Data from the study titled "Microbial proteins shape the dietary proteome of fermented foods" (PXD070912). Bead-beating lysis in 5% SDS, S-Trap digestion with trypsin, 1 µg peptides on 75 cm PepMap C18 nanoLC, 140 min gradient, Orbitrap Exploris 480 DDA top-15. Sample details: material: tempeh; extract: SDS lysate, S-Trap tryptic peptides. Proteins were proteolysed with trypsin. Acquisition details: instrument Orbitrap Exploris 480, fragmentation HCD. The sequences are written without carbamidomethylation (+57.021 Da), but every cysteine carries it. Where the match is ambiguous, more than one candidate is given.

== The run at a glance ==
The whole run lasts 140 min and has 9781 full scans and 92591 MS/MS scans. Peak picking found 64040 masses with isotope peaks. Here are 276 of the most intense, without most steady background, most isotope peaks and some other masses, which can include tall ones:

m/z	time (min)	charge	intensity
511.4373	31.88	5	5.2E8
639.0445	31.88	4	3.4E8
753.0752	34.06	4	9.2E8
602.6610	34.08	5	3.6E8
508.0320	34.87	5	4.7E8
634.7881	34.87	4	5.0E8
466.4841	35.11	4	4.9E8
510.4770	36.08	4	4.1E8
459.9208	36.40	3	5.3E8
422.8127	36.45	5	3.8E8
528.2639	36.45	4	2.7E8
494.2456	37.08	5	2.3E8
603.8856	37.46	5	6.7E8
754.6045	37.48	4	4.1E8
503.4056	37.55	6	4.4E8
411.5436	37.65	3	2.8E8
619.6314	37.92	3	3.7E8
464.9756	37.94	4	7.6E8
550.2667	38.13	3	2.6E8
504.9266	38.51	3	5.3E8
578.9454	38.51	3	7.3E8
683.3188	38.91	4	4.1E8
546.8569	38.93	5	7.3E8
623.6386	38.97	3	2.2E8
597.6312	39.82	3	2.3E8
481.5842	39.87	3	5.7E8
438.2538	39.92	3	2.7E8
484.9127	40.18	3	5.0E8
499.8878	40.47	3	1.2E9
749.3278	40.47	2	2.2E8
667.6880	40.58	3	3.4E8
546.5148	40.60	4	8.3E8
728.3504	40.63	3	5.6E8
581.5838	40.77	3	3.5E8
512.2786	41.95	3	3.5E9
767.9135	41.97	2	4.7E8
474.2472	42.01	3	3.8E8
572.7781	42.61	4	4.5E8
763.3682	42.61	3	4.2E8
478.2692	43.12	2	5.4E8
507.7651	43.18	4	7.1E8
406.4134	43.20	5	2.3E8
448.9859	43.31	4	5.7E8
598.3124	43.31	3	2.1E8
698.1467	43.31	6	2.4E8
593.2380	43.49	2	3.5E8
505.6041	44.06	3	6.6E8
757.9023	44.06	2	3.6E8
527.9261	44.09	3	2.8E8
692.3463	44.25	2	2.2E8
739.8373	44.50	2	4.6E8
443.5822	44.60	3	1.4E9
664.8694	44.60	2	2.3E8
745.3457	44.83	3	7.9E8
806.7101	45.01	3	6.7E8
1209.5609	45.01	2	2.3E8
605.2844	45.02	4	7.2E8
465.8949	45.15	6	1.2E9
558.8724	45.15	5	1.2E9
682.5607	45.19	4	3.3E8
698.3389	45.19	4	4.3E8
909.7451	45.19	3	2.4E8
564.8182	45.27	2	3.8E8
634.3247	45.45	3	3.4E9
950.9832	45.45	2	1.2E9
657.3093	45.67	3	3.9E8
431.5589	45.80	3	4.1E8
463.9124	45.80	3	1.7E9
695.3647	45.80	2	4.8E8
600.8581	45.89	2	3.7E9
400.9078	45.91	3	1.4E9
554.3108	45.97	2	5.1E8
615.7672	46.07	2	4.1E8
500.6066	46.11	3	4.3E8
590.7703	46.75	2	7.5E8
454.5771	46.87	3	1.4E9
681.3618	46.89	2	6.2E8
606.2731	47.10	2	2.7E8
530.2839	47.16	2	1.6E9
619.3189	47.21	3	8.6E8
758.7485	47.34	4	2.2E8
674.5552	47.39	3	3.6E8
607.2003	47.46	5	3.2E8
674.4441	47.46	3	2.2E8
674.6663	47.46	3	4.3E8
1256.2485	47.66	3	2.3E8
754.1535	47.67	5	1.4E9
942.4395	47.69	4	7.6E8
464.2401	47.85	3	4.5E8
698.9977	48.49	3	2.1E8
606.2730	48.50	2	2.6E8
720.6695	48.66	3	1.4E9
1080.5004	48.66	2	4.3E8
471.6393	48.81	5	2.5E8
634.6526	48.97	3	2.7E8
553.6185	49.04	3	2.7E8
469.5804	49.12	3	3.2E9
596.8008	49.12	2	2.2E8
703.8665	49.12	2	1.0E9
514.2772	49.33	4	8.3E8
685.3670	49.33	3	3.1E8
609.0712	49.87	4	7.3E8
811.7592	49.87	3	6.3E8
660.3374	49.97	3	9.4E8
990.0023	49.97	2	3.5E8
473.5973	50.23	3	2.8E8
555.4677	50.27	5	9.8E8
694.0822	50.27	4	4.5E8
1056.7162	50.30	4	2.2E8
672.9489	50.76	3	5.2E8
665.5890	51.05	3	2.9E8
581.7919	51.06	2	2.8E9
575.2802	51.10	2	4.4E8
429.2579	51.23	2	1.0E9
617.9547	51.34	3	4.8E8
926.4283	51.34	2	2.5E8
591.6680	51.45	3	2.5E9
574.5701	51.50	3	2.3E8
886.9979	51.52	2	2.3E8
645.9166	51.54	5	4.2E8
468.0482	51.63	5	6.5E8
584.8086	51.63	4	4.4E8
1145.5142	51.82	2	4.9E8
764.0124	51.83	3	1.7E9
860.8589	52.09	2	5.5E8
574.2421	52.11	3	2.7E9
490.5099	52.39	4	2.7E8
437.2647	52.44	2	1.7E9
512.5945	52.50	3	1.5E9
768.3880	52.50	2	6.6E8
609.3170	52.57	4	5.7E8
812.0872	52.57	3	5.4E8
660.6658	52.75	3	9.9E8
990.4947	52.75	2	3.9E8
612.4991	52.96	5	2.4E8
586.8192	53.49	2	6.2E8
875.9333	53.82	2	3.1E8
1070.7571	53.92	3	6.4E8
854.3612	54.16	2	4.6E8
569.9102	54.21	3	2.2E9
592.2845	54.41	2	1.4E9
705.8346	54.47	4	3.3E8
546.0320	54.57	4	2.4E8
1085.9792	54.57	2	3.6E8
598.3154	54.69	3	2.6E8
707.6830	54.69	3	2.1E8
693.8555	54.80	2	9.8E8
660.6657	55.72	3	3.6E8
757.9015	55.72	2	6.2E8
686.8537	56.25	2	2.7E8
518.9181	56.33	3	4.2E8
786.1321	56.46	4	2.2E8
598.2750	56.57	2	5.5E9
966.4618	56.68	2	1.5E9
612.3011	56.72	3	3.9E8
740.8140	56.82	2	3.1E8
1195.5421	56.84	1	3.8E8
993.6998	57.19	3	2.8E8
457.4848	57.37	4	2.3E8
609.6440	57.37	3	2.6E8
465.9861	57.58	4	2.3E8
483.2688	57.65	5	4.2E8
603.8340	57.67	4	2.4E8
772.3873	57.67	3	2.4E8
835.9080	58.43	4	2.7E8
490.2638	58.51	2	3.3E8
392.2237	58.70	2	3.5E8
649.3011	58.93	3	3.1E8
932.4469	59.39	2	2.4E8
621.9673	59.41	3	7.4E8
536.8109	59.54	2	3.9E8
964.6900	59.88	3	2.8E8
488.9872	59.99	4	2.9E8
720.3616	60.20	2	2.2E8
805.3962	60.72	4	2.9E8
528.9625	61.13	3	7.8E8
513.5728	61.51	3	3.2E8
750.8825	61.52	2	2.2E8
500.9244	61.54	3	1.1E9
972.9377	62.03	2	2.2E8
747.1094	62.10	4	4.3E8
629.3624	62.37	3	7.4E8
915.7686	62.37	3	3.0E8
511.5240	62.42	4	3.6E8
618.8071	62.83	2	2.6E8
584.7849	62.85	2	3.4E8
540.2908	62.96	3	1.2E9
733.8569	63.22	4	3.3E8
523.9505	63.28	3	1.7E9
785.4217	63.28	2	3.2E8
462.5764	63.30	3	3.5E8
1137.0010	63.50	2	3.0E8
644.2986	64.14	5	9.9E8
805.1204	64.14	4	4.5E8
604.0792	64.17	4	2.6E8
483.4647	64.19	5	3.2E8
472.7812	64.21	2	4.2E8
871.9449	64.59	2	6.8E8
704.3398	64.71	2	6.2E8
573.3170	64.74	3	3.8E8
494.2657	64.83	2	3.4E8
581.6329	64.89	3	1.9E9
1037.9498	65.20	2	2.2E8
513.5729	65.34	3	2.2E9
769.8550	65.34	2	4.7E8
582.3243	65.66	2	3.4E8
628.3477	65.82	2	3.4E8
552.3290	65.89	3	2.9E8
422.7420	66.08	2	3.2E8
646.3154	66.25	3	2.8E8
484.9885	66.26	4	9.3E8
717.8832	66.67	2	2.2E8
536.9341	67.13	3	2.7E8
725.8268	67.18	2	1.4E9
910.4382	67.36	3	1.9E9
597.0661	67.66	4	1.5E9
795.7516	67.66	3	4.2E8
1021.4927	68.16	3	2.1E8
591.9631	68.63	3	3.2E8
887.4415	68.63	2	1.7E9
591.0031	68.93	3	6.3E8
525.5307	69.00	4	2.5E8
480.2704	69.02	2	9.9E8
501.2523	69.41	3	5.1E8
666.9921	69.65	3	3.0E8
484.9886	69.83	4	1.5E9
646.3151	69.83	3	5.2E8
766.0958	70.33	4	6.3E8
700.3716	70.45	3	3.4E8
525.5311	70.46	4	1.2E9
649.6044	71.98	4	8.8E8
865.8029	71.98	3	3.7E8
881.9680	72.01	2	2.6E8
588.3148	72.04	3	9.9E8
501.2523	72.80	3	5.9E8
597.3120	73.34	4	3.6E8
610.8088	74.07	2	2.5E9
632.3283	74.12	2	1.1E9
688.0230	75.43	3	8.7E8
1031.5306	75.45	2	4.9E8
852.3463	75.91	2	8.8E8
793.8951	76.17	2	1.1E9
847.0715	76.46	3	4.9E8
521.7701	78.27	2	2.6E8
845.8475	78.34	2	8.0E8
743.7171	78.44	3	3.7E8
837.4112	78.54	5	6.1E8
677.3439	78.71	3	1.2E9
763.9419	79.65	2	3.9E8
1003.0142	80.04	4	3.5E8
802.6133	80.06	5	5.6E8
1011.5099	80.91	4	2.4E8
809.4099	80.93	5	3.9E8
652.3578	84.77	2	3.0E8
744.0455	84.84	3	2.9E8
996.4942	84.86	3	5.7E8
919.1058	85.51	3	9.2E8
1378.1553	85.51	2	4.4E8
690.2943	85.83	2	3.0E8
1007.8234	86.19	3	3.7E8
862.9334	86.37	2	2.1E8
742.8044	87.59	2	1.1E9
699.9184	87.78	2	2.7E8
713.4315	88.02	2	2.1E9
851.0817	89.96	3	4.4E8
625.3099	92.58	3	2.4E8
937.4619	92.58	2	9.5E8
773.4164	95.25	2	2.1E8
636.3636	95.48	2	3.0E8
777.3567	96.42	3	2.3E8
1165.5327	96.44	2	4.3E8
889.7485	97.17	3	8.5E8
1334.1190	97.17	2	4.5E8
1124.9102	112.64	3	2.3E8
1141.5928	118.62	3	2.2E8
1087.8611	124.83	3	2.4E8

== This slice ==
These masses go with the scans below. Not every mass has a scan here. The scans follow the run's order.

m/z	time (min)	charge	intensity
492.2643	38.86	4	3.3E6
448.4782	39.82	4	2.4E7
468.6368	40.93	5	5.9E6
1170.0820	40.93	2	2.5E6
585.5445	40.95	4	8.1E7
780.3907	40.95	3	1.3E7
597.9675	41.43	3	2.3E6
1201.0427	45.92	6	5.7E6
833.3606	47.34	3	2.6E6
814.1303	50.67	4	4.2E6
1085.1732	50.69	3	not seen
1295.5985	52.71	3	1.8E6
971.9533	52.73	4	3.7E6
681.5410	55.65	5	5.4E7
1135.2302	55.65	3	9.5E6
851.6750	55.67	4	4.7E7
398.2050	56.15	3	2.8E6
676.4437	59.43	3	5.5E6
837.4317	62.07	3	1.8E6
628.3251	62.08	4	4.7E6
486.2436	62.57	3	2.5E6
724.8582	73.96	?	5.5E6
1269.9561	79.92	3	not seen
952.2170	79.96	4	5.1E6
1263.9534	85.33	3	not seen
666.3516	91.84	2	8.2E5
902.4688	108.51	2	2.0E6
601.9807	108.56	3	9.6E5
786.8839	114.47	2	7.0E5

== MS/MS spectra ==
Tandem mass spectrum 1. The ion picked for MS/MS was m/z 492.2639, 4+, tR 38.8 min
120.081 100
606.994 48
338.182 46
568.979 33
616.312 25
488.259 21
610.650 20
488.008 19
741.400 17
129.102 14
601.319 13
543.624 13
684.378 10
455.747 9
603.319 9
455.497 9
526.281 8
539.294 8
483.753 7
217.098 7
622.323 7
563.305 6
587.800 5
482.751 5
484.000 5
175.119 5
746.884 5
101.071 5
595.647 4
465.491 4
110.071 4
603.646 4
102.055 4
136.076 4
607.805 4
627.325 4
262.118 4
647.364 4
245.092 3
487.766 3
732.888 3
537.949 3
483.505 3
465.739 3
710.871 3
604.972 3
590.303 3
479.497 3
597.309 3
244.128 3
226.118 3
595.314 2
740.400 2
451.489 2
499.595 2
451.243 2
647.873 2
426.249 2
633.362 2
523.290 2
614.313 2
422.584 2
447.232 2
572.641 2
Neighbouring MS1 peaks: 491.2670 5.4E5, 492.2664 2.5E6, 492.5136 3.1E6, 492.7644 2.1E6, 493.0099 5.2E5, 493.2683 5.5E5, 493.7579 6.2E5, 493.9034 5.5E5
Proposed sequence: FNKRSQQLQNLRDYR
Match confidence: high, 99%
Peak identities: 101.071 = Q immonium | 120.081 = F immonium | 136.076 = Y immonium | 175.119 = y_1 | 245.092 = b_2-NH3 | 262.118 = b_2 | 338.182 = y_2 | 455.497 = y_14++++ | 455.747 = y_14++++ isotope | 482.751 = y_7++ | 487.766 = p-H2O++++ | 488.008 = p-NH3++++ | 488.259 = p-NH3++++ isotope | 526.281 = y_12+++ | 539.294 = y_8++ | 543.624 = b_13+++ | 568.979 = y_13+++ | 603.319 = y_9++ | 606.994 = y_14+++ | 614.313 = b_10-NH3++ | 710.871 = y_11++

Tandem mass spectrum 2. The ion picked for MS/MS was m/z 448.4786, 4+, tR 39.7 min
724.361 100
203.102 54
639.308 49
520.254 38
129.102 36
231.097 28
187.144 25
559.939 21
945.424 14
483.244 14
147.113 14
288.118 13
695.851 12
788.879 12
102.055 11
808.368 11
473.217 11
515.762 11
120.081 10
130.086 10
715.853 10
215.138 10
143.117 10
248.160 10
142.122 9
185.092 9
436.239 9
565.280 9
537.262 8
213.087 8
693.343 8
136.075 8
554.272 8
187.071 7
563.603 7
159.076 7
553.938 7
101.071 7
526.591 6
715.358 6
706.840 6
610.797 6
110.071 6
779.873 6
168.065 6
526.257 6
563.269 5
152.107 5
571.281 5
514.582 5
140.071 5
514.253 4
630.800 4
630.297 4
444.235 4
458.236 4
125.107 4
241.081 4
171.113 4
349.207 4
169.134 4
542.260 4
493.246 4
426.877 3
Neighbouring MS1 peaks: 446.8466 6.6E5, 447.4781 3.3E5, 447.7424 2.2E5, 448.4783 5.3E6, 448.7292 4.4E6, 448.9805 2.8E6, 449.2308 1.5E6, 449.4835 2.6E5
Proposed sequence: LTEGLGFKHDQESTTK
Match confidence: high, 99%
Peak identities: 101.071 = Q immonium | 102.055 = E immonium | 110.071 = H immonium | 120.081 = F immonium | 129.102 = y_1-H2O | 130.086 = y_1-NH3 | 143.117 = int. GL-CO | 147.113 = y_1 | 159.076 = int. EG-CO | 171.113 = int. GL | 185.092 = int. TT-H2O | 187.071 = int. EG | 187.144 = a_2 | 203.102 = int. TT | 213.087 = int. TE-H2O | 215.138 = b_2 | 231.097 = int. TE | 248.160 = y_2 | 288.118 = int. TEG | 349.207 = y_3 | 436.239 = y_4 | 473.217 = y_8++ | 483.244 = y_13+++ | 526.257 = y_14+++ | 526.591 = y_14+++ isotope | 537.262 = y_9++ | 559.939 = y_15+++ | 565.280 = y_5 | 610.797 = y_10++ | 630.297 = y_11-H2O++ | 630.800 = y_11-NH3++ | 639.308 = y_11++ | 693.343 = y_6 | 695.851 = y_12++ | 715.358 = y_13-H2O++ | 715.853 = y_13-NH3++ | 724.361 = y_13++ | 779.873 = y_14-H2O++ | 788.879 = y_14++ | 808.368 = y_7 | 945.424 = y_8

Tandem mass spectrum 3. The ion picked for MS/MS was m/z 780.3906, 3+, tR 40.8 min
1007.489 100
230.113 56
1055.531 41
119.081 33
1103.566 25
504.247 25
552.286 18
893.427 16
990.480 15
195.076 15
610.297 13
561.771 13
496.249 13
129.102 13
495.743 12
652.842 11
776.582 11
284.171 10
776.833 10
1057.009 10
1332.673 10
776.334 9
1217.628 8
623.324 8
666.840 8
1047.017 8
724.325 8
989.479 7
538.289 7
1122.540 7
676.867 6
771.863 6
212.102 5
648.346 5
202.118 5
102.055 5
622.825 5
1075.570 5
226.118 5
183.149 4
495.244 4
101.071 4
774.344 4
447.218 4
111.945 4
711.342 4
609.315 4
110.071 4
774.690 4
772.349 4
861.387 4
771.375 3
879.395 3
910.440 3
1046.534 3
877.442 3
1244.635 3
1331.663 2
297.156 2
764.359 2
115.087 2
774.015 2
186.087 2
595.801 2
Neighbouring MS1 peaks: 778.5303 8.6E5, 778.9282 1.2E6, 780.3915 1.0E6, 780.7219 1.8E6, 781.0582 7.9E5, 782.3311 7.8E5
Proposed sequence: TQPGKEHVMNPLPQATNPDHK
Match confidence: high, 99%
Peak identities: 101.071 = Q immonium | 102.055 = E immonium | 110.071 = H immonium | 129.102 = y_1-H2O | 202.118 = a_2 | 212.102 = b_2-H2O | 226.118 = int. QP | 230.113 = b_2 | 284.171 = y_2 | 297.156 = int. PQA | 495.244 = y_9-H2O++ | 495.743 = b_9-H2O++ | 496.249 = y_4 | 504.247 = y_9++ | 561.771 = b_10++ | 609.315 = y_11++ | 610.297 = y_5 | 648.346 = int. PGKEHV | 666.840 = b_12++ | 711.342 = y_6 | 764.359 = y_7-H2O | 877.442 = b_8 | 910.440 = y_8 | 989.479 = y_9-H2O | 990.480 = b_9-H2O | 1007.489 = y_9 | 1047.017 = y_19-NH3++ | 1055.531 = y_19++ | 1122.540 = b_10 | 1217.628 = y_11 | 1331.663 = y_12 | 1332.673 = b_12

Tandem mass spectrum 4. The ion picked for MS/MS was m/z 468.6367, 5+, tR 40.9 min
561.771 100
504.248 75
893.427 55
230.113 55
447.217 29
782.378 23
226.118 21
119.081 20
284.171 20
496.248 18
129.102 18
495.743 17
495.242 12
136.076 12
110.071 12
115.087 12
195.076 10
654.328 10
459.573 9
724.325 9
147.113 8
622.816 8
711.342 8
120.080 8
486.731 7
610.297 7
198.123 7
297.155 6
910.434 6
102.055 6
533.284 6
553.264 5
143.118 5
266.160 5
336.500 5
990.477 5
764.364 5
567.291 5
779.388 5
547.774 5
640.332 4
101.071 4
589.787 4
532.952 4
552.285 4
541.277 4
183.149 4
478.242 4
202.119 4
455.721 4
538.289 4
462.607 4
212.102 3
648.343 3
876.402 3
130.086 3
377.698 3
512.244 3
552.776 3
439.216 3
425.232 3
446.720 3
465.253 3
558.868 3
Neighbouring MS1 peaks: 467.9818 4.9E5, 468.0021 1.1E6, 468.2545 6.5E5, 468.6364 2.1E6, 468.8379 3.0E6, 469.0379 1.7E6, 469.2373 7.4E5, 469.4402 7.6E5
Same neutral mass as scan 3, at another charge and at about the same time. The peaks in common include scan 3's b_2, b_10++, y_2, y_4, y_5, y_6, y_8 and y_9++.
Proposed sequence: TQPGKEHVMNPLPQATNPDHK
Match confidence: high, 99%
Peak identities: 101.071 = Q immonium | 102.055 = E immonium | 110.071 = H immonium | 129.102 = y_1-H2O | 130.086 = y_1-NH3 | 147.113 = y_1 | 198.123 = int. QP-CO | 202.119 = a_2 | 212.102 = b_2-H2O | 226.118 = int. QP | 230.113 = b_2 | 266.160 = y_2-H2O | 284.171 = y_2 | 297.155 = int. PQA | 336.500 = y_9+++ | 446.720 = y_8-H2O++ | 455.721 = y_8++ | 478.242 = y_4-H2O | 495.242 = y_9-H2O++ | 495.743 = b_9-H2O++ | 496.248 = y_4 | 504.248 = y_9++ | 512.244 = int. PQATN | 561.771 = b_10++ | 610.297 = y_5 | 648.343 = int. PGKEHV | 711.342 = y_6 | 764.364 = y_7-H2O | 779.388 = b_14++ | 782.378 = y_7 | 910.434 = y_8 | 990.477 = b_9-H2O

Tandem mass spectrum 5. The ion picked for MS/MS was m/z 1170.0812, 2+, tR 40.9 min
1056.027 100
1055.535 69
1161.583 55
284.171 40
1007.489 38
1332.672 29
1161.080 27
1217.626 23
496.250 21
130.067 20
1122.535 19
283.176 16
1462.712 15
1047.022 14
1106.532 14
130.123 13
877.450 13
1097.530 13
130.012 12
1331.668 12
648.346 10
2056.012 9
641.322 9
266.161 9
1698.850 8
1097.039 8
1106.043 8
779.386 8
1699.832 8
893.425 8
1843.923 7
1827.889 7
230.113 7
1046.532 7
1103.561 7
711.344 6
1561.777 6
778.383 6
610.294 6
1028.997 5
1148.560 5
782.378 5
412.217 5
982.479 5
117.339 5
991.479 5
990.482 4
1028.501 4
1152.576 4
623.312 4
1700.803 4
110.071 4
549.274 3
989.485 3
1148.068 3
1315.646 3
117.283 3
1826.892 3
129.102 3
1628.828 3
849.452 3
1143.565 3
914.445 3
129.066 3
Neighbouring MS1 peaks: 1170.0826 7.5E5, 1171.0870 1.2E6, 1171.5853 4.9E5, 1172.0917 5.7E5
Same neutral mass as scan 4, in a different charge state and at about the same time. Shared peaks include scan 4's b_2, b_14++, y_2, y_4, y_5, y_6 and y_7.
Proposed sequence: TQPGKEHVMNPLPQATNPDHK
Match confidence: high, 99%
Peak identities: 110.071 = H immonium | 129.102 = y_1-H2O | 230.113 = b_2 | 266.161 = y_2-H2O | 283.176 = int. PGK | 284.171 = y_2 | 412.217 = int. PGKE | 496.250 = y_4 | 549.274 = int. PGKEH | 610.294 = y_5 | 623.312 = b_6-H2O | 641.322 = b_6 | 648.346 = int. PGKEHV | 711.344 = y_6 | 778.383 = b_7 | 779.386 = b_14++ | 782.378 = y_7 | 849.452 = a_8 | 877.450 = b_8 | 914.445 = y_16++ | 989.485 = y_9-H2O | 990.482 = b_9-H2O | 991.479 = b_9-H2O isotope | 1007.489 = y_9 | 1028.501 = b_19++ | 1028.997 = b_19++ isotope | 1046.532 = y_19-H2O++ | 1047.022 = y_19-NH3++ | 1055.535 = y_19++ | 1097.039 = b_20++ | 1103.561 = y_10-NH3 | 1122.535 = b_10 | 1161.080 = p-H2O++ | 1161.583 = p-H2O++ isotope | 1217.626 = y_11 | 1315.646 = b_12-NH3 | 1331.668 = y_12 | 1332.672 = b_12 | 1462.712 = y_13 | 1561.777 = y_14 | 1628.828 = b_15 | 1698.850 = y_15 | 1826.892 = b_17-NH3 | 1827.889 = y_16 | 1843.923 = b_17 | 2056.012 = b_19

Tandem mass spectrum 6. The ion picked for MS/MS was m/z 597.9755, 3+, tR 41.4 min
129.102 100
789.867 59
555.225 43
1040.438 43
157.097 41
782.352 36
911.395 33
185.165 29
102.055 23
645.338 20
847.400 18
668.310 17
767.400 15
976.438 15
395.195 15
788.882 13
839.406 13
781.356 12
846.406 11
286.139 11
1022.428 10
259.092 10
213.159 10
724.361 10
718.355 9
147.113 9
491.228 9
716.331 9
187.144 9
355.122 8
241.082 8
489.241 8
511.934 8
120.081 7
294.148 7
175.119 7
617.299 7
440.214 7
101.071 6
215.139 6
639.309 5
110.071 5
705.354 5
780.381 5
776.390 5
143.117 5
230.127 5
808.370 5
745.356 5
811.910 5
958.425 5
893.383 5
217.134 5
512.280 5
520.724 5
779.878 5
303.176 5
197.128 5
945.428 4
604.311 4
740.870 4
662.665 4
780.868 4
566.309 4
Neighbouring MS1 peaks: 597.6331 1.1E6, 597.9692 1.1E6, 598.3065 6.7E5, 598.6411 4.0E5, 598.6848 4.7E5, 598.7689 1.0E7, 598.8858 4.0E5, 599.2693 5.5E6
Proposed sequence: LTEGLGFKHDQESTTK picked at isotope +1
Match confidence: fairly high, 90%
Peak identities: 101.071 = Q immonium | 102.055 = E immonium | 110.071 = H immonium | 120.081 = F immonium | 129.102 = y_1-H2O | 147.113 = y_1 | 187.144 = a_2 | 197.128 = b_2-H2O | 215.139 = b_2 | 639.309 = y_11++ | 724.361 = y_13++ | 779.878 = y_14-H2O++ | 780.381 = y_14-H2O++ isotope | 788.882 = y_14++ | 808.370 = y_7 | 839.406 = y_15++ | 945.428 = y_8

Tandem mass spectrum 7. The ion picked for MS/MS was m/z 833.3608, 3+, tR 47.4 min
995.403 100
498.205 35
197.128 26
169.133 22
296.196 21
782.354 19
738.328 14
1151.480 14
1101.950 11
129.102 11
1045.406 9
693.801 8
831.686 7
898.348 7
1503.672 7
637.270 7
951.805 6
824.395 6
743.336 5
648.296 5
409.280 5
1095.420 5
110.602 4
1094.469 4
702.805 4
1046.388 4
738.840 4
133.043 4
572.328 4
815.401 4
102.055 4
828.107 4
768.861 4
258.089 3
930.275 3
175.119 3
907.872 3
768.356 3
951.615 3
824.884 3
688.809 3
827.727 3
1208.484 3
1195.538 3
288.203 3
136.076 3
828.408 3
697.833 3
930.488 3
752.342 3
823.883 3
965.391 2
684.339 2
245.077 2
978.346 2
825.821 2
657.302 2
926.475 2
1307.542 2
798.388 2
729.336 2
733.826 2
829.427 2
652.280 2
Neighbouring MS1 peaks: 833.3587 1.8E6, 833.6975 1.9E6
Proposed sequence: PVVICDNKCGCTVPCTGGSTCR
Match confidence: high, 99%
Peak identities: 133.043 = C(cam) immonium | 169.133 = a_2 | 175.119 = y_1 | 197.128 = b_2 | 258.089 = int. PC | 296.196 = b_3 | 409.280 = b_4 | 498.205 = y_9++ | 637.270 = y_6 | 652.280 = b_11++ | 684.339 = b_6 | 693.801 = b_12-H2O++ | 702.805 = b_12++ | 738.328 = y_7 | 743.336 = b_13-H2O++ | 752.342 = b_13++ | 798.388 = b_7 | 898.348 = y_8 | 907.872 = y_16++ | 926.475 = b_8 | 965.391 = y_17++ | 995.403 = y_9 | 1045.406 = y_18++ | 1094.469 = y_10 | 1101.950 = y_19++ | 1151.480 = y_20++ | 1503.672 = b_13

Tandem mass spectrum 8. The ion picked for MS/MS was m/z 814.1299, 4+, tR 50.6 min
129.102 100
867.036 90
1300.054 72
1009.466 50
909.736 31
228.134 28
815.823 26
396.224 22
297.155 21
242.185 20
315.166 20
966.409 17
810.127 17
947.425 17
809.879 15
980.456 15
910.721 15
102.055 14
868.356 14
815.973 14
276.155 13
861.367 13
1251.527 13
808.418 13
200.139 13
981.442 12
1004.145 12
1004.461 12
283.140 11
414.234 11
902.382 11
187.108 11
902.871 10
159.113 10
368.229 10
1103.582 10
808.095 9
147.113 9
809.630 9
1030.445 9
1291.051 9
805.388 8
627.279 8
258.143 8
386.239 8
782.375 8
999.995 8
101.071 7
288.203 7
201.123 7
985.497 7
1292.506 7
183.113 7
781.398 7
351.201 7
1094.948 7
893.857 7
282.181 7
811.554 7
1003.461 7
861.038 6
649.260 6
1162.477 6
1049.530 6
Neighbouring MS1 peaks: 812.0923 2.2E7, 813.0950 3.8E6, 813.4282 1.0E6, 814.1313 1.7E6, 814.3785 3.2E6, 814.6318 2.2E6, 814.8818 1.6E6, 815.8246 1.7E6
Proposed sequence: GGLSVIKPPTDEQQQRPQEEEEEEEDEK
Match confidence: fairly high, 90%
Peak identities: 101.071 = Q immonium | 102.055 = E immonium | 129.102 = y_1-H2O | 147.113 = y_1 | 159.113 = int. SV-CO | 183.113 = int. LS-H2O | 187.108 = int. SV | 200.139 = a_3 | 201.123 = int. LS | 228.134 = b_3 | 242.185 = int. IK | 258.143 = y_2-H2O | 276.155 = y_2 | 297.155 = b_4-H2O | 315.166 = b_4 | 368.229 = b_8-NH3++ | 386.239 = a_5 | 396.224 = b_5-H2O | 414.234 = b_5 | 649.260 = y_5 | 781.398 = b_15-NH3++ | 809.630 = p-H2O++++ | 809.879 = p-NH3++++ | 810.127 = p-NH3++++ isotope | 867.036 = y_21+++ | 893.857 = y_14-NH3++ | 902.382 = y_14++ | 909.736 = y_22+++ | 947.425 = y_23+++ | 966.409 = y_15++ | 980.456 = y_24+++ | 1009.466 = y_25+++ | 1030.445 = y_16++ | 1094.948 = y_17++ | 1251.527 = y_20++ | 1291.051 = y_21-H2O++ | 1300.054 = y_21++

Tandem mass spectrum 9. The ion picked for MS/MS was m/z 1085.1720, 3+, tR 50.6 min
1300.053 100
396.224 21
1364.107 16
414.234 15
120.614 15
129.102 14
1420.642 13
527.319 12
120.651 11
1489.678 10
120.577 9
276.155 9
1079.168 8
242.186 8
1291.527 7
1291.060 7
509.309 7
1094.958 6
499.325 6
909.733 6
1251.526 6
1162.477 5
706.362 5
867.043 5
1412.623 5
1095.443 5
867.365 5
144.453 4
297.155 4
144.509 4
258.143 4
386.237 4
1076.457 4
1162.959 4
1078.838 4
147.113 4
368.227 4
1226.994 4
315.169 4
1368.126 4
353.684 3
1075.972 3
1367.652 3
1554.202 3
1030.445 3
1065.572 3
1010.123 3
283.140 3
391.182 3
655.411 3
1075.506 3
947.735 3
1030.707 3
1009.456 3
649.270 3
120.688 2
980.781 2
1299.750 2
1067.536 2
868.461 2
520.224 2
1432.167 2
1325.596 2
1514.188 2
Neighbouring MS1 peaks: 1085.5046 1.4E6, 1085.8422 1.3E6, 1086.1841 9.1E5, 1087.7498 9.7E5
The same neutral mass as scan 8, in a different charge state and at about the same time. The peaks in common include that scan's b_5, y_1, y_2, y_5, y_16++, y_17++, y_20++ and y_21++.
Proposed sequence: GGLSVIKPPTDEQQQRPQEEEEEEEDEK
Match confidence: fairly high, 90%
Peak identities: 129.102 = y_1-H2O | 147.113 = y_1 | 242.186 = int. IK | 258.143 = y_2-H2O | 276.155 = y_2 | 297.155 = b_4-H2O | 315.169 = b_4 | 368.227 = b_8-NH3++ | 386.237 = a_5 | 391.182 = y_3 | 396.224 = b_5-H2O | 414.234 = b_5 | 499.325 = a_6 | 509.309 = b_6-H2O | 520.224 = y_4 | 527.319 = b_6 | 649.270 = y_5 | 655.411 = b_7 | 1030.445 = y_16++ | 1079.168 = p-H2O+++ | 1094.958 = y_17++ | 1251.526 = y_20++ | 1291.060 = y_21-H2O++ | 1291.527 = y_21-NH3++ | 1300.053 = y_21++ | 1364.107 = y_22++ | 1367.652 = b_24++ | 1420.642 = y_23++ | 1432.167 = b_25++ | 1489.678 = b_26++ | 1554.202 = b_27++

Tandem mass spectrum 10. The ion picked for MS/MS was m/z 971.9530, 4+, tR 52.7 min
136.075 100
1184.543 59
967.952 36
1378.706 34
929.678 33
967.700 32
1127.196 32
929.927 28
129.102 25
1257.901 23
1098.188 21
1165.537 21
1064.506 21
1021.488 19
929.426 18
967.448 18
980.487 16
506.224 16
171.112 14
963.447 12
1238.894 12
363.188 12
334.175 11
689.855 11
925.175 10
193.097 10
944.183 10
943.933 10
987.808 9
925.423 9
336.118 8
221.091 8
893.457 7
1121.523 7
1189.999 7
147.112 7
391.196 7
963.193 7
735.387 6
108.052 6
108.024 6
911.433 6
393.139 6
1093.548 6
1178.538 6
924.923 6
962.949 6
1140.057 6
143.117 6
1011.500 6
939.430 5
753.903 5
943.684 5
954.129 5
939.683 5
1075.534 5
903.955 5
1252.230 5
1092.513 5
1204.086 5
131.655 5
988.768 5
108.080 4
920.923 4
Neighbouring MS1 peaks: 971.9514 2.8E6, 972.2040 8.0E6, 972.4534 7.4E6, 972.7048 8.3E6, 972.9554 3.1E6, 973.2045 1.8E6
Proposed sequence: LGYGDSTETTQTSHQEQNTGNEKPSTISSATSAITDK
Match confidence: high, 99%
Peak identities: 129.102 = y_1-H2O | 136.075 = Y immonium | 143.117 = a_2 | 147.112 = y_1 | 171.112 = b_2 | 193.097 = int. GY-CO | 221.091 = int. GY | 334.175 = b_3 | 336.118 = int. YGD | 363.188 = y_3 | 391.196 = b_4 | 393.139 = int. GYGD | 506.224 = b_5 | 689.855 = y_14++ | 735.387 = y_7 | 753.903 = y_15++ | 893.457 = y_9 | 903.955 = y_18++ | 911.433 = y_26+++ | 929.426 = y_35++++ | 929.678 = y_35++++ isotope | 929.927 = y_35++++ 2nd isotope | 943.684 = y_36++++ | 943.933 = y_36++++ isotope | 944.183 = y_36++++ 2nd isotope | 954.129 = y_27+++ | 967.448 = p-H2O++++ | 967.700 = p-NH3++++ | 967.952 = p-NH3++++ isotope | 980.487 = y_10 | 987.808 = y_28+++ | 1011.500 = y_20++ | 1021.488 = y_29+++ | 1064.506 = y_30+++ | 1075.534 = y_21++ | 1098.188 = y_31+++ | 1127.196 = y_32+++ | 1140.057 = y_22++ | 1165.537 = y_33+++ | 1184.543 = y_34+++ | 1189.999 = b_22++ | 1204.086 = y_23++ | 1238.894 = y_35+++ | 1257.901 = y_36+++ | 1378.706 = y_14

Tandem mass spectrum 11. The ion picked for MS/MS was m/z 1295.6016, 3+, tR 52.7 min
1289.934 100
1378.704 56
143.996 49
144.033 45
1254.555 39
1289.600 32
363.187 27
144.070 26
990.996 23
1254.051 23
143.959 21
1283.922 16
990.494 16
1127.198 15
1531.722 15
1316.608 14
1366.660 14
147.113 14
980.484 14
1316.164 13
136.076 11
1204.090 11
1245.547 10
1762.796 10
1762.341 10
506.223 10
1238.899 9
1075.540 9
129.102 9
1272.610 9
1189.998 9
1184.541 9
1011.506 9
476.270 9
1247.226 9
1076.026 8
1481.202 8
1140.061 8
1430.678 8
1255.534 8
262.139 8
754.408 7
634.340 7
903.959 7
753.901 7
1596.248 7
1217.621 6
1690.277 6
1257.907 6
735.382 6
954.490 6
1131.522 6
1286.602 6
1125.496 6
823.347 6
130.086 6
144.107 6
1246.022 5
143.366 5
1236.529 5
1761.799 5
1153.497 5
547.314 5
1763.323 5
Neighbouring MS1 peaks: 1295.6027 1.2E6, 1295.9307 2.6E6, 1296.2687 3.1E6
Same neutral mass as scan 10, in a different charge state and at about the same time. The peaks in common include that scan's y_18++, y_20++, y_21++, y_22++, y_23++, y_34+++, y_35+++ and y_36+++.
Proposed sequence: LGYGDSTETTQTSHQEQNTGNEKPSTISSATSAITDK
Match confidence: high, 99%
Peak identities: 129.102 = y_1-H2O | 130.086 = y_1-NH3 | 136.076 = Y immonium | 147.113 = y_1 | 262.139 = y_2 | 363.187 = y_3 | 476.270 = y_4 | 506.223 = b_5 | 547.314 = y_5 | 634.340 = y_6 | 735.382 = y_7 | 753.901 = y_15++ | 754.408 = y_15++ isotope | 823.347 = b_8 | 903.959 = y_18++ | 954.490 = y_19++ | 980.484 = y_10 | 1011.506 = y_20++ | 1075.540 = y_21++ | 1125.496 = b_21++ | 1131.522 = y_22-NH3++ | 1140.061 = y_22++ | 1153.497 = b_11 | 1184.541 = y_34+++ | 1189.998 = b_22++ | 1204.090 = y_23++ | 1236.529 = b_12-H2O | 1238.899 = y_35+++ | 1245.547 = b_23-NH3++ | 1254.051 = b_23++ | 1254.555 = b_12 | 1257.907 = y_36+++ | 1272.610 = y_24++ | 1289.600 = p-H2O+++ | 1289.934 = p-NH3+++ | 1366.660 = y_26++ | 1378.704 = y_14 | 1430.678 = y_27++ | 1481.202 = y_28++ | 1531.722 = y_29++ | 1596.248 = y_30++ | 1690.277 = y_32++ | 1761.799 = b_34++

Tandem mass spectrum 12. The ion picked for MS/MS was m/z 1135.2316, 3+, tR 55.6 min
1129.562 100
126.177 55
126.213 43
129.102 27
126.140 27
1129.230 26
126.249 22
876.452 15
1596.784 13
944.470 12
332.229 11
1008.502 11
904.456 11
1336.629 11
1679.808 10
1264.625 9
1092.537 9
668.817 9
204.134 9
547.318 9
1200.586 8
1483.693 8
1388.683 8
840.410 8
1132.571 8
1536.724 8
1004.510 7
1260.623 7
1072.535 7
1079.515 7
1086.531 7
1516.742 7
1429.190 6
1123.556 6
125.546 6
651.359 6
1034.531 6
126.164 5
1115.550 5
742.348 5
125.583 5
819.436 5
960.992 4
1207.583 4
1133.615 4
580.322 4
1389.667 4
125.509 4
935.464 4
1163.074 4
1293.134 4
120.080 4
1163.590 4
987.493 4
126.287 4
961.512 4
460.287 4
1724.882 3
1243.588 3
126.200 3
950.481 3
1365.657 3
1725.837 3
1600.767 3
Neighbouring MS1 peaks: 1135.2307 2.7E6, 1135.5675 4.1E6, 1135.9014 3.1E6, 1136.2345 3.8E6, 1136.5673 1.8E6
Proposed sequence: RFYLAGNQEQEFLKYQQQQQGGSQSQKGK
Match confidence: high, 99%
Peak identities: 120.080 = F immonium | 129.102 = y_1-H2O | 204.134 = y_2 | 332.229 = y_3 | 460.287 = y_4 | 547.318 = y_5 | 580.322 = b_4 | 651.359 = b_5 | 668.817 = b_11++ | 742.348 = b_12++ | 819.436 = y_8 | 840.410 = y_15++ | 876.452 = y_9 | 904.456 = y_16++ | 935.464 = b_15-H2O++ | 944.470 = b_15++ | 950.481 = b_8 | 960.992 = y_17++ | 987.493 = y_10-NH3 | 1004.510 = y_10 | 1008.502 = b_16++ | 1034.531 = y_18++ | 1072.535 = b_17++ | 1079.515 = b_9 | 1115.550 = y_11-NH3 | 1129.230 = p-H2O+++ | 1129.562 = p-NH3+++ | 1132.571 = y_11 | 1163.074 = y_20++ | 1200.586 = b_19++ | 1207.583 = b_10 | 1243.588 = y_12-NH3 | 1260.623 = y_12 | 1264.625 = b_20++ | 1293.134 = b_21++ | 1336.629 = b_11 | 1388.683 = y_13 | 1429.190 = b_24++ | 1483.693 = b_12 | 1516.742 = y_14 | 1536.724 = b_26++ | 1596.784 = b_13 | 1600.767 = b_27++ | 1679.808 = y_15 | 1724.882 = b_14

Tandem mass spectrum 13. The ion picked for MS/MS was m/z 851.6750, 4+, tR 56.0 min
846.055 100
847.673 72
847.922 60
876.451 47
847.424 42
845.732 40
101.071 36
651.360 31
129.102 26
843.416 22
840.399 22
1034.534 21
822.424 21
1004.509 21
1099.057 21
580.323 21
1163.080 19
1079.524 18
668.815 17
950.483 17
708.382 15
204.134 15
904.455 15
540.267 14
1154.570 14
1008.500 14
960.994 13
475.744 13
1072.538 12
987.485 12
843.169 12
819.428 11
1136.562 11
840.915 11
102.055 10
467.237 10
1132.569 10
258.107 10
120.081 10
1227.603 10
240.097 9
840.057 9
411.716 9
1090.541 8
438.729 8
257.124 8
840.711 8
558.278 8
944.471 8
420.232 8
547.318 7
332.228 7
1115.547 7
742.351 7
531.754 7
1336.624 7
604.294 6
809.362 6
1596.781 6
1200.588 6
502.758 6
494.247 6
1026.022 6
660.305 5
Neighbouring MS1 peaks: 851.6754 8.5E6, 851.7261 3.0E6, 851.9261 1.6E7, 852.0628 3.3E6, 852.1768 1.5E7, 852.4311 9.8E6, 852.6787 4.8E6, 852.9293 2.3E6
The same neutral mass as scan 12, at another charge and at about the same time. The peaks in common include that scan's y_9, y_10, y_11, y_15++, y_16++, y_17++, y_18++ and y_20++.
Proposed sequence: RFYLAGNQEQEFLKYQQQQQGGSQSQKGK
Match confidence: high, 99%
Peak identities: 101.071 = Q immonium | 102.055 = E immonium | 120.081 = F immonium | 129.102 = y_1-H2O | 204.134 = y_2 | 240.097 = int. QE-H2O | 257.124 = int. QQ | 258.107 = int. QE | 332.228 = y_3 | 411.716 = b_7++ | 438.729 = y_9++ | 467.237 = b_3 | 475.744 = b_8++ | 494.247 = y_10-NH3++ | 502.758 = y_10++ | 531.754 = b_9-NH3++ | 540.267 = b_9++ | 547.318 = y_5 | 558.278 = y_11-NH3++ | 580.323 = b_4 | 604.294 = b_10++ | 651.360 = b_5 | 660.305 = b_11-NH3++ | 668.815 = b_11++ | 708.382 = b_6 | 742.351 = b_12++ | 819.428 = y_8 | 822.424 = b_7 | 840.399 = y_15++ | 843.416 = b_20+++ | 847.424 = p-NH3++++ | 847.673 = p-NH3++++ isotope | 847.922 = p-NH3++++ 2nd isotope | 876.451 = y_9 | 904.455 = y_16++ | 944.471 = b_15++ | 950.483 = b_8 | 960.994 = y_17++ | 987.485 = y_10-NH3 | 1004.509 = y_10 | 1008.500 = b_16++ | 1026.022 = y_18-NH3++ | 1034.534 = y_18++ | 1072.538 = b_17++ | 1079.524 = b_9 | 1090.541 = y_19-NH3++ | 1099.057 = y_19++ | 1115.547 = y_11-NH3 | 1132.569 = y_11 | 1136.562 = b_18++ | 1154.570 = y_20-NH3++ | 1163.080 = y_20++ | 1200.588 = b_19++ | 1227.603 = y_21++ | 1336.624 = b_11 | 1596.781 = b_13

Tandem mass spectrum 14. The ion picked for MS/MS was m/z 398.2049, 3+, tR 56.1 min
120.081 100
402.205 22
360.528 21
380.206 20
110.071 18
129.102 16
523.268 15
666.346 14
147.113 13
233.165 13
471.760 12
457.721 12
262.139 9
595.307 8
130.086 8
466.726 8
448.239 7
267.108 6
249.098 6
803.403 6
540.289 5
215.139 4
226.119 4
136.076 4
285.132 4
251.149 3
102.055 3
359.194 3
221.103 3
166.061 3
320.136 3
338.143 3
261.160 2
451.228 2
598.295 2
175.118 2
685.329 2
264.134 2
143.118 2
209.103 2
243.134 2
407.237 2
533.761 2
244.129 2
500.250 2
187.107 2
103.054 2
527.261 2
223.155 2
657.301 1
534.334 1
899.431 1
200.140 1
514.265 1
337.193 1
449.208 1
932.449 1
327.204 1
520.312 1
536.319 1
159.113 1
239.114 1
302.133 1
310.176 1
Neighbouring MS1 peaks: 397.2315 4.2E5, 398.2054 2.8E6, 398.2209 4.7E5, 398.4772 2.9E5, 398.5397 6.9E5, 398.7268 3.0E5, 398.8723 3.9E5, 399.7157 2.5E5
Proposed sequence: FLEHAFSVDK
Match confidence: high, 99%
Peak identities: 102.055 = E immonium | 110.071 = H immonium | 120.081 = F immonium | 129.102 = y_1-H2O | 130.086 = y_1-NH3 | 147.113 = y_1 | 159.113 = int. SV-CO | 187.107 = int. SV | 209.103 = int. HA | 215.139 = int. LE-CO | 233.165 = a_2 | 239.114 = int. EH-CO | 243.134 = int. LE | 244.129 = y_2-H2O | 249.098 = int. EH-H2O | 261.160 = b_2 | 262.139 = y_2 | 264.134 = b_4++ | 267.108 = int. EH | 302.133 = int. SVD | 320.136 = int. EHA-H2O | 338.143 = int. EHA | 402.205 = y_7++ | 448.239 = y_4 | 451.228 = int. LEHA | 457.721 = y_8-H2O++ | 466.726 = y_8++ | 514.265 = y_9-H2O++ | 523.268 = y_9++ | 527.261 = b_4 | 595.307 = y_5 | 598.295 = b_5 | 666.346 = y_6 | 803.403 = y_7 | 932.449 = y_8

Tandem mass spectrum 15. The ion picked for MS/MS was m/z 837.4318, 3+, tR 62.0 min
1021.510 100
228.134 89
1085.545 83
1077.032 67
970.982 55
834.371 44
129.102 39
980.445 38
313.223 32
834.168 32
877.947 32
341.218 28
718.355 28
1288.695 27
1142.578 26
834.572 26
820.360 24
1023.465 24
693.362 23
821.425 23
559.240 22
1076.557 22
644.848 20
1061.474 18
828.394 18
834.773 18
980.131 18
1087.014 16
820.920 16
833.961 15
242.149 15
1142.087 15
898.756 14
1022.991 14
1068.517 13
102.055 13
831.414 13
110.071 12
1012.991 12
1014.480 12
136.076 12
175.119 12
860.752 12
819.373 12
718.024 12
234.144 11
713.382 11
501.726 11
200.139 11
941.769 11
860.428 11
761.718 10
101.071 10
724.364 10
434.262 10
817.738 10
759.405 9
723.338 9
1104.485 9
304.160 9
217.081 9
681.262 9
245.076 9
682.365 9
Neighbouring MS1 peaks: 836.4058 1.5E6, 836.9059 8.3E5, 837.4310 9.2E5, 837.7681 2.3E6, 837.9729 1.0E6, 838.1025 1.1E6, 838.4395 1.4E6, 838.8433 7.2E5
Proposed sequence: GGLIQTWNSQHPELKCAGVTVSK
Match confidence: high, 99%
Peak identities: 101.071 = Q immonium | 102.055 = E immonium | 110.071 = H immonium | 129.102 = y_1-H2O | 200.139 = a_3 | 228.134 = b_3 | 234.144 = y_2 | 242.149 = int. IQ | 313.223 = a_4 | 341.218 = b_4 | 434.262 = y_4 | 644.848 = y_12++ | 713.382 = y_13++ | 761.718 = y_20+++ | 820.920 = y_15++ | 821.425 = y_8 | 831.414 = p-H2O+++ | 877.947 = y_16++ | 970.982 = y_17++ | 1012.991 = y_18-NH3++ | 1021.510 = y_18++ | 1068.517 = b_10-NH3 | 1077.032 = y_19-NH3++ | 1085.545 = b_10 | 1142.087 = y_20++ | 1288.695 = y_12

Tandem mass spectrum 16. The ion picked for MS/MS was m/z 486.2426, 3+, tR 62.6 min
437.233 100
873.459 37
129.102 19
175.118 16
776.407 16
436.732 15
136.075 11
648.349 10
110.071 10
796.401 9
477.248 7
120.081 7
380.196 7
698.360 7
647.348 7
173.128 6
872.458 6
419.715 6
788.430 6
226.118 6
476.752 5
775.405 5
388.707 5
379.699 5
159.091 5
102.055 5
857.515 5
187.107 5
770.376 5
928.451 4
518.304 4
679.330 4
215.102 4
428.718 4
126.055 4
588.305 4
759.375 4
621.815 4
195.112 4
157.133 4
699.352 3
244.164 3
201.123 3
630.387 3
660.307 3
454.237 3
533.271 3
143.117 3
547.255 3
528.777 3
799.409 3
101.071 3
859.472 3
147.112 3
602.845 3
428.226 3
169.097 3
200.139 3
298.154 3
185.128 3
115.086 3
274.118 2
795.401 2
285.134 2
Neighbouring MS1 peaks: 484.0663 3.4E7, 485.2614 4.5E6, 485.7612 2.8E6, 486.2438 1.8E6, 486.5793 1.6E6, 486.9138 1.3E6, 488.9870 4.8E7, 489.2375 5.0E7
Proposed sequence: VDWKETPQAHVF
Match confidence: fairly high, 90%
Peak identities: 101.071 = Q immonium | 102.055 = E immonium | 110.071 = H immonium | 120.081 = F immonium | 159.091 = W immonium | 187.107 = a_2 | 215.102 = b_2 | 419.715 = b_7-H2O++ | 428.718 = b_7++ | 528.777 = y_9++ | 621.815 = y_10++ | 679.330 = y_11++ | 698.360 = y_6 | 759.375 = b_6 | 799.409 = y_7 | 928.451 = y_8

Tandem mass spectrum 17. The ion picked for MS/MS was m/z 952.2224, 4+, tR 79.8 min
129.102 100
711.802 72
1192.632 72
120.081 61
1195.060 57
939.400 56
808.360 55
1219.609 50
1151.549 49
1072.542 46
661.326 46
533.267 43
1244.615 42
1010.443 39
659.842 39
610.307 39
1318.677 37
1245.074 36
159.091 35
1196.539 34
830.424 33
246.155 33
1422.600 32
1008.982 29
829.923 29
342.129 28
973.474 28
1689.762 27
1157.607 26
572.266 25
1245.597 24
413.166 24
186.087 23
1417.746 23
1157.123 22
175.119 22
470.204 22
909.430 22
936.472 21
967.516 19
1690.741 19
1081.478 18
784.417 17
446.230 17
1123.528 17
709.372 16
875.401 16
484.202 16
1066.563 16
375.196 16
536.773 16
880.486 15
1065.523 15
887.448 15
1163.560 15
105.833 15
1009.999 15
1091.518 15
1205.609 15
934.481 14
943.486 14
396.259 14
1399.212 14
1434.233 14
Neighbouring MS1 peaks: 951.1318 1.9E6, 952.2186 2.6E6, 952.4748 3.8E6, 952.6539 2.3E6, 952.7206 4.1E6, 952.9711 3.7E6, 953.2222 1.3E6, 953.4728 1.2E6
Proposed sequence: GQNPIKYGDVFVVSGDLAQKPVAPEDAAMM[Oxidation]QSAEAR
Match confidence: high, 98%
Peak identities: 120.081 = F immonium | 175.119 = y_1 | 186.087 = b_2 | 246.155 = y_2 | 342.129 = int. PED | 375.196 = y_3 | 396.259 = int. KPVA | 413.166 = int. APED | 446.230 = y_4 | 470.204 = y_8++ | 484.202 = int. PEDAA | 533.267 = y_5 | 536.773 = b_10++ | 610.307 = b_11++ | 659.842 = b_12++ | 661.326 = y_6 | 709.372 = b_13++ | 711.802 = y_13++ | 808.360 = y_7 | 875.401 = y_8-CH4SO | 909.430 = y_17++ | 939.400 = y_8 | 973.474 = b_9 | 1008.982 = y_19++ | 1010.443 = y_9 | 1065.523 = y_20++ | 1072.542 = b_10 | 1081.478 = y_10 | 1151.549 = y_22++ | 1157.123 = b_22++ | 1192.632 = b_23++ | 1195.060 = y_23++ | 1219.609 = b_11 | 1318.677 = b_12 | 1417.746 = b_13 | 1422.600 = y_13 | 1434.233 = b_28++ | 1689.762 = y_16

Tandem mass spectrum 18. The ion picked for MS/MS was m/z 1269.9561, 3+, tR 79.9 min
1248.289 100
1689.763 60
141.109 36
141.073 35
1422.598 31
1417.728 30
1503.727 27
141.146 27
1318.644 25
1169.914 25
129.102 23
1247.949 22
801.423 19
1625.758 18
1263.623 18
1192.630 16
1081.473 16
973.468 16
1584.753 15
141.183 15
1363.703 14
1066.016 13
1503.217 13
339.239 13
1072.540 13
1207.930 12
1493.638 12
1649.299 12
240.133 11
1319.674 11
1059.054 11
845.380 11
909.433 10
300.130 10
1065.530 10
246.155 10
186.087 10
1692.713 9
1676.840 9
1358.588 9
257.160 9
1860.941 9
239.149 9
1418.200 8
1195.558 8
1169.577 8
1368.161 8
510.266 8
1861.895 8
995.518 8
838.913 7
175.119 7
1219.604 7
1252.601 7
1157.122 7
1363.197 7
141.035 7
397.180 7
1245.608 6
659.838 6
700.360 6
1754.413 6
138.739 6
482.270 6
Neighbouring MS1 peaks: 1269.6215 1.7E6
Proposed sequence: GQNPIKYGDVFVVSGDLAQKPVAPEDAAMM[Oxidation]QSAEAR picked at isotope +2
Match confidence: low, 50%
Runners-up: GQNPIKYGDVFVVSGDLAQKPVAPEDAAM[Oxidation]MQSAEAR picked at isotope +2 (low, 45%)
The site of the modification is ambiguous.
Peak identities (best match): 175.119 = y_1 | 186.087 = b_2 | 246.155 = y_2 | 257.160 = int. QK | 300.130 = b_3 | 339.239 = int. PIK | 397.180 = b_4 | 482.270 = a_5 | 510.266 = b_5 | 659.838 = b_12++ | 700.360 = b_13-H2O++ | 801.423 = b_7 | 838.913 = b_16++ | 845.380 = y_16++ | 909.433 = y_17++ | 973.468 = b_9 | 1059.054 = b_20++ | 1065.530 = y_20++ | 1072.540 = b_10 | 1081.473 = y_10 | 1157.122 = b_22++ | 1169.577 = y_33+++ | 1169.914 = y_33+++ isotope | 1192.630 = b_23++ | 1219.604 = b_11 | 1247.949 = p-CH4SO+++ | 1248.289 = p-CH4SO+++ isotope | 1263.623 = p-NH3+++ | 1363.197 = b_26++ | 1363.703 = b_26++ isotope | 1417.728 = b_13 | 1422.598 = y_13 | 1493.638 = y_14 | 1503.217 = y_29++ | 1503.727 = y_29++ isotope | 1584.753 = y_30++ | 1625.758 = y_16-CH4SO | 1676.840 = b_16 | 1689.763 = y_16 | 1860.941 = b_18

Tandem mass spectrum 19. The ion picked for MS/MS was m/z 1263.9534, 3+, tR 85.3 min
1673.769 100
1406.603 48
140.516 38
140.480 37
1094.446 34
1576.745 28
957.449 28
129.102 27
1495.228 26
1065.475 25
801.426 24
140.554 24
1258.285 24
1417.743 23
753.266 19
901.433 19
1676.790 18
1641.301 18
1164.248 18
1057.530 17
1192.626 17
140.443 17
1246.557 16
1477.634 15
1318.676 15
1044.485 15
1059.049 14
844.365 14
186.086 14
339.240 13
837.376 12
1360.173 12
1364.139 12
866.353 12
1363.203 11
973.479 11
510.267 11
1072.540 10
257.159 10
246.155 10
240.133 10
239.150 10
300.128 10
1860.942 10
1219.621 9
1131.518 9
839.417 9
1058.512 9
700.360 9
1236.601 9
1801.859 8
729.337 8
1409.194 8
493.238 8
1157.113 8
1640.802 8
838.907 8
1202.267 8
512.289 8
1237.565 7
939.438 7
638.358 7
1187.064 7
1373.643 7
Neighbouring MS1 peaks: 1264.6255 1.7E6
Relative to scan 17, the neutral mass is about 16.02 Da lighter. The peaks in common include scan 17's b_9, b_10, b_11, b_12, b_13, b_22++, b_23++ and y_2. Shifted by that mass, divided by the ion's charge: scan 17's y_10 to 1065.475, y_13 to 1406.603, y_16 to 1673.769, y_17++ to 901.433, y_20++ to 1057.530.
Proposed sequence: GQNPIKYGDVFVVSGDLAQKPVAPEDAAMMQSAEAR
Match confidence: high, 99%
Peak identities: 186.086 = b_2 | 246.155 = y_2 | 257.159 = int. QK | 300.128 = b_3 | 339.240 = int. PIK | 493.238 = b_5-NH3 | 510.267 = b_5 | 638.358 = b_6 | 700.360 = b_13-H2O++ | 801.426 = b_7 | 837.376 = y_16++ | 838.907 = b_16++ | 901.433 = y_17++ | 973.479 = b_9 | 1057.530 = y_20++ | 1059.049 = b_20++ | 1065.475 = y_10 | 1072.540 = b_10 | 1157.113 = b_22++ | 1164.248 = y_33+++ | 1187.064 = y_23++ | 1192.626 = b_23++ | 1202.267 = y_34+++ | 1219.621 = b_11 | 1236.601 = y_24++ | 1258.285 = p-NH3+++ | 1318.676 = b_12 | 1363.203 = b_26++ | 1406.603 = y_13 | 1409.194 = y_27++ | 1417.743 = b_13 | 1477.634 = y_14 | 1495.228 = y_29++ | 1576.745 = y_30++ | 1640.802 = y_31++ | 1641.301 = y_31++ isotope | 1673.769 = y_16 | 1801.859 = y_17 | 1860.942 = b_18

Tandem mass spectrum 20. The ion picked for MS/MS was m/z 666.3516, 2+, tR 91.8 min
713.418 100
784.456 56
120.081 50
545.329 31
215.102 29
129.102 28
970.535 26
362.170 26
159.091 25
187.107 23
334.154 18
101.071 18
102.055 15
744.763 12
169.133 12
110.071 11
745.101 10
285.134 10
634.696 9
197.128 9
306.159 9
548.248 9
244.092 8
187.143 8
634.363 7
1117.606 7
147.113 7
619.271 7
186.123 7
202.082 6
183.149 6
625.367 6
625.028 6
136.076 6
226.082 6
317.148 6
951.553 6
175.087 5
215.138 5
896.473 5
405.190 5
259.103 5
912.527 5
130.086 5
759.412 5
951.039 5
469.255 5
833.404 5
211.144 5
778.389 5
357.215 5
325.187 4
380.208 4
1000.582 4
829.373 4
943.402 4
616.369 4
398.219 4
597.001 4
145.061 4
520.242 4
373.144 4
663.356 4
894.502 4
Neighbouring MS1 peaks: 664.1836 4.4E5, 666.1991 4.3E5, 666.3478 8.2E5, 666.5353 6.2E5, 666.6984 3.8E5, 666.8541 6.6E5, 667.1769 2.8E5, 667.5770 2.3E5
Proposed sequence: DVFWAPAPLTSK
Match confidence: high, 99%
Peak identities: 120.081 = F immonium | 129.102 = y_1-H2O | 130.086 = y_1-NH3 | 147.113 = y_1 | 159.091 = W immonium | 183.149 = int. PL-CO | 187.107 = a_2 | 187.143 = int. LT-CO | 197.128 = int. LT-H2O | 211.144 = int. PL | 215.102 = b_2 | 215.138 = int. LT | 306.159 = int. FW-CO | 334.154 = int. FW | 357.215 = y_7++ | 362.170 = b_3 | 405.190 = int. FWA | 545.329 = y_5 | 548.248 = b_4 | 616.369 = y_6 | 713.418 = y_7 | 784.456 = y_8 | 970.535 = y_9 | 1117.606 = y_10

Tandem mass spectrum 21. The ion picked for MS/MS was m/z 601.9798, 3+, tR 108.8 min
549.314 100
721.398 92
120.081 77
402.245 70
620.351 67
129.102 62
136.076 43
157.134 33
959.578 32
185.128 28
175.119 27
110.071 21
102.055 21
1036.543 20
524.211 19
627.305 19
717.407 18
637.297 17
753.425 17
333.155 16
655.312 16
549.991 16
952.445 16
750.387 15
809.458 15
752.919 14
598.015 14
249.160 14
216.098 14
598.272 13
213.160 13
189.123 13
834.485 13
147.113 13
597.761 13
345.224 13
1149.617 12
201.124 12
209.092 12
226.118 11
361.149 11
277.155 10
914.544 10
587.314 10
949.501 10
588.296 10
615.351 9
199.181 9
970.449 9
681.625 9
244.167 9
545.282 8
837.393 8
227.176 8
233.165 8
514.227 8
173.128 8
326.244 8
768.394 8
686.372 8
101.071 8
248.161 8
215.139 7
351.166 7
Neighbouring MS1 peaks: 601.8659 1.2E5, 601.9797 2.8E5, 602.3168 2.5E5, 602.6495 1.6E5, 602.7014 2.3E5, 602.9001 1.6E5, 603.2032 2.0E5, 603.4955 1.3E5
Proposed sequence: GGTYYILSDITAFGGIR
Match confidence: high, 99%
Peak identities: 120.081 = F immonium | 136.076 = Y immonium | 173.128 = int. LS-CO | 175.119 = y_1 | 199.181 = int. IL-CO | 201.124 = int. LS | 215.139 = int. IT | 216.098 = b_3 | 227.176 = int. IL | 249.160 = int. YI-CO | 277.155 = int. YI | 333.155 = int. AFGG | 345.224 = y_3 | 361.149 = b_4-H2O | 402.245 = y_4 | 524.211 = b_5-H2O | 549.314 = y_5 | 620.351 = y_6 | 637.297 = b_6-H2O | 655.312 = b_6 | 721.398 = y_7 | 750.387 = b_7-H2O | 768.394 = b_7 | 834.485 = y_8 | 949.501 = y_9 | 952.445 = b_9-H2O | 970.449 = b_9 | 1036.543 = y_10 | 1149.617 = y_11

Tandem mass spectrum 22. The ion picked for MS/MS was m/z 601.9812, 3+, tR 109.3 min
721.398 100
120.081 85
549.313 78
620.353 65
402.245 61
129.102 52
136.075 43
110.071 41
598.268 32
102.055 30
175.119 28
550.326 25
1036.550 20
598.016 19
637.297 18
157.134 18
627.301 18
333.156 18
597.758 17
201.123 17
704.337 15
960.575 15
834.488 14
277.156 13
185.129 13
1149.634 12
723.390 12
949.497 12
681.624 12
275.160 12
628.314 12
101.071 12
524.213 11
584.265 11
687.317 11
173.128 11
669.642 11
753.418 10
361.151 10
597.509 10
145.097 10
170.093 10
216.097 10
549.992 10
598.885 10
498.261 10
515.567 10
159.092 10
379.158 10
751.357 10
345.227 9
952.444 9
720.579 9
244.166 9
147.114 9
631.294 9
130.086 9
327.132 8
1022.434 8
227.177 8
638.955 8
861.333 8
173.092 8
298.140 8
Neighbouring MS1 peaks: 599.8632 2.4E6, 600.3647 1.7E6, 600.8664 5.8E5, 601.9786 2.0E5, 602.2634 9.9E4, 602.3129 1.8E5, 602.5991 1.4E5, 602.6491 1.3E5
The same precursor as scan 21 and at about the same time. Recurring here: scan 21's y_4, y_5, y_6, y_7, y_8, y_9, y_10 and y_11.
Proposed sequence: GGTYYILSDITAFGGIR
Match confidence: high, 99%
Peak identities: 120.081 = F immonium | 136.075 = Y immonium | 145.097 = int. TA-CO | 173.092 = int. TA | 173.128 = int. LS-CO | 175.119 = y_1 | 201.123 = int. LS | 216.097 = b_3 | 227.177 = int. IL | 275.160 = y_5++ | 277.156 = int. YI | 327.132 = int. YY | 333.156 = int. AFGG | 345.227 = y_3 | 361.151 = b_4-H2O | 379.158 = b_4 | 402.245 = y_4 | 524.213 = b_5-H2O | 549.313 = y_5 | 620.353 = y_6 | 637.297 = b_6-H2O | 721.398 = y_7 | 834.488 = y_8 | 949.497 = y_9 | 952.444 = b_9-H2O | 1036.550 = y_10 | 1149.634 = y_11

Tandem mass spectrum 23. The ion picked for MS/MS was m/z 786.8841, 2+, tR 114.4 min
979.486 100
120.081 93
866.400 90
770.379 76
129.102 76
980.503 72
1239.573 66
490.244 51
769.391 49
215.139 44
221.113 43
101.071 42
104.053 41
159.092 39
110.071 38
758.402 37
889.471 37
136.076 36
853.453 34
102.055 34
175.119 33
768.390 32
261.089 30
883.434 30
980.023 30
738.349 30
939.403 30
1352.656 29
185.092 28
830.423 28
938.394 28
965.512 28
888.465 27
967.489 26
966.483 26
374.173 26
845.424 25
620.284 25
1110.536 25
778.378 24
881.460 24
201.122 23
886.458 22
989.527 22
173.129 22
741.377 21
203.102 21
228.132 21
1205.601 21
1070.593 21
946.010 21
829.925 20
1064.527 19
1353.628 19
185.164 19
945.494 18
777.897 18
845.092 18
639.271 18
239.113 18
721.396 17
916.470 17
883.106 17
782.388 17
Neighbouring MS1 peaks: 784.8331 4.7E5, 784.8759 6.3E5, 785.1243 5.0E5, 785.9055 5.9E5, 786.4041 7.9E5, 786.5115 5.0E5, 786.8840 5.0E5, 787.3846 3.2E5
Proposed sequence: THN[Deamidated]GDIVGAIMELTT
Match confidence: fairly high, 90%
Peak identities: 102.055 = y_1-H2O | 104.053 = M immonium | 110.071 = H immonium | 203.102 = y_2-H2O | 221.113 = y_2 | 228.132 = int. VGA | 239.113 = b_2 | 374.173 = int. IME | 490.244 = b_10++ | 620.284 = b_12++ | 639.271 = b_6 | 738.349 = b_7 | 778.378 = p-NH3++ | 866.400 = b_9 | 916.470 = y_9-H2O | 979.486 = b_10 | 1110.536 = b_11 | 1239.573 = b_12 | 1352.656 = b_13

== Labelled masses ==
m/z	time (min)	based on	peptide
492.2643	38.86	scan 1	FNKRSQQLQNLRDYR
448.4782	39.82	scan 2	LTEGLGFKHDQESTTK
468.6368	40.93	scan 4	TQPGKEHVMNPLPQATNPDHK
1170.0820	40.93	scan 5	TQPGKEHVMNPLPQATNPDHK
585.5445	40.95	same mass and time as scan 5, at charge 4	TQPGKEHVMNPLPQATNPDHK
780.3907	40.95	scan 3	TQPGKEHVMNPLPQATNPDHK
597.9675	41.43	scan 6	LTEGLGFKHDQESTTK picked at isotope +1
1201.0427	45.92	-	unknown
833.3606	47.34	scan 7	PVVICDNKCGCTVPCTGGSTCR
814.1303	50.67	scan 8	GGLSVIKPPTDEQQQRPQEEEEEEEDEK
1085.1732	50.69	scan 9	GGLSVIKPPTDEQQQRPQEEEEEEEDEK
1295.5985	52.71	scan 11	LGYGDSTETTQTSHQEQNTGNEKPSTISSATSAITDK
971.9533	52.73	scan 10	LGYGDSTETTQTSHQEQNTGNEKPSTISSATSAITDK
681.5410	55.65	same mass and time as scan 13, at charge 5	RFYLAGNQEQEFLKYQQQQQGGSQSQKGK
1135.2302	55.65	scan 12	RFYLAGNQEQEFLKYQQQQQGGSQSQKGK
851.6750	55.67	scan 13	RFYLAGNQEQEFLKYQQQQQGGSQSQKGK
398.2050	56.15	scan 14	FLEHAFSVDK
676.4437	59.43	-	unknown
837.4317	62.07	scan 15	GGLIQTWNSQHPELKCAGVTVSK
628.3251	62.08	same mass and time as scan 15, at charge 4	GGLIQTWNSQHPELKCAGVTVSK
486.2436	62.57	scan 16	VDWKETPQAHVF
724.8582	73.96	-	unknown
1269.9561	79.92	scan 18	GQNPIKYGDVFVVSGDLAQKPVAPEDAAMM[Oxidation]QSAEAR picked at isotope +2 (site uncertain)
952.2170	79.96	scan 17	GQNPIKYGDVFVVSGDLAQKPVAPEDAAMM[Oxidation]QSAEAR
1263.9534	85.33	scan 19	GQNPIKYGDVFVVSGDLAQKPVAPEDAAMMQSAEAR
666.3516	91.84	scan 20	DVFWAPAPLTSK
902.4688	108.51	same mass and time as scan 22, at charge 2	GGTYYILSDITAFGGIR
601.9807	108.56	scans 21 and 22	GGTYYILSDITAFGGIR
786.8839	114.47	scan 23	THN[Deamidated]GDIVGAIMELTT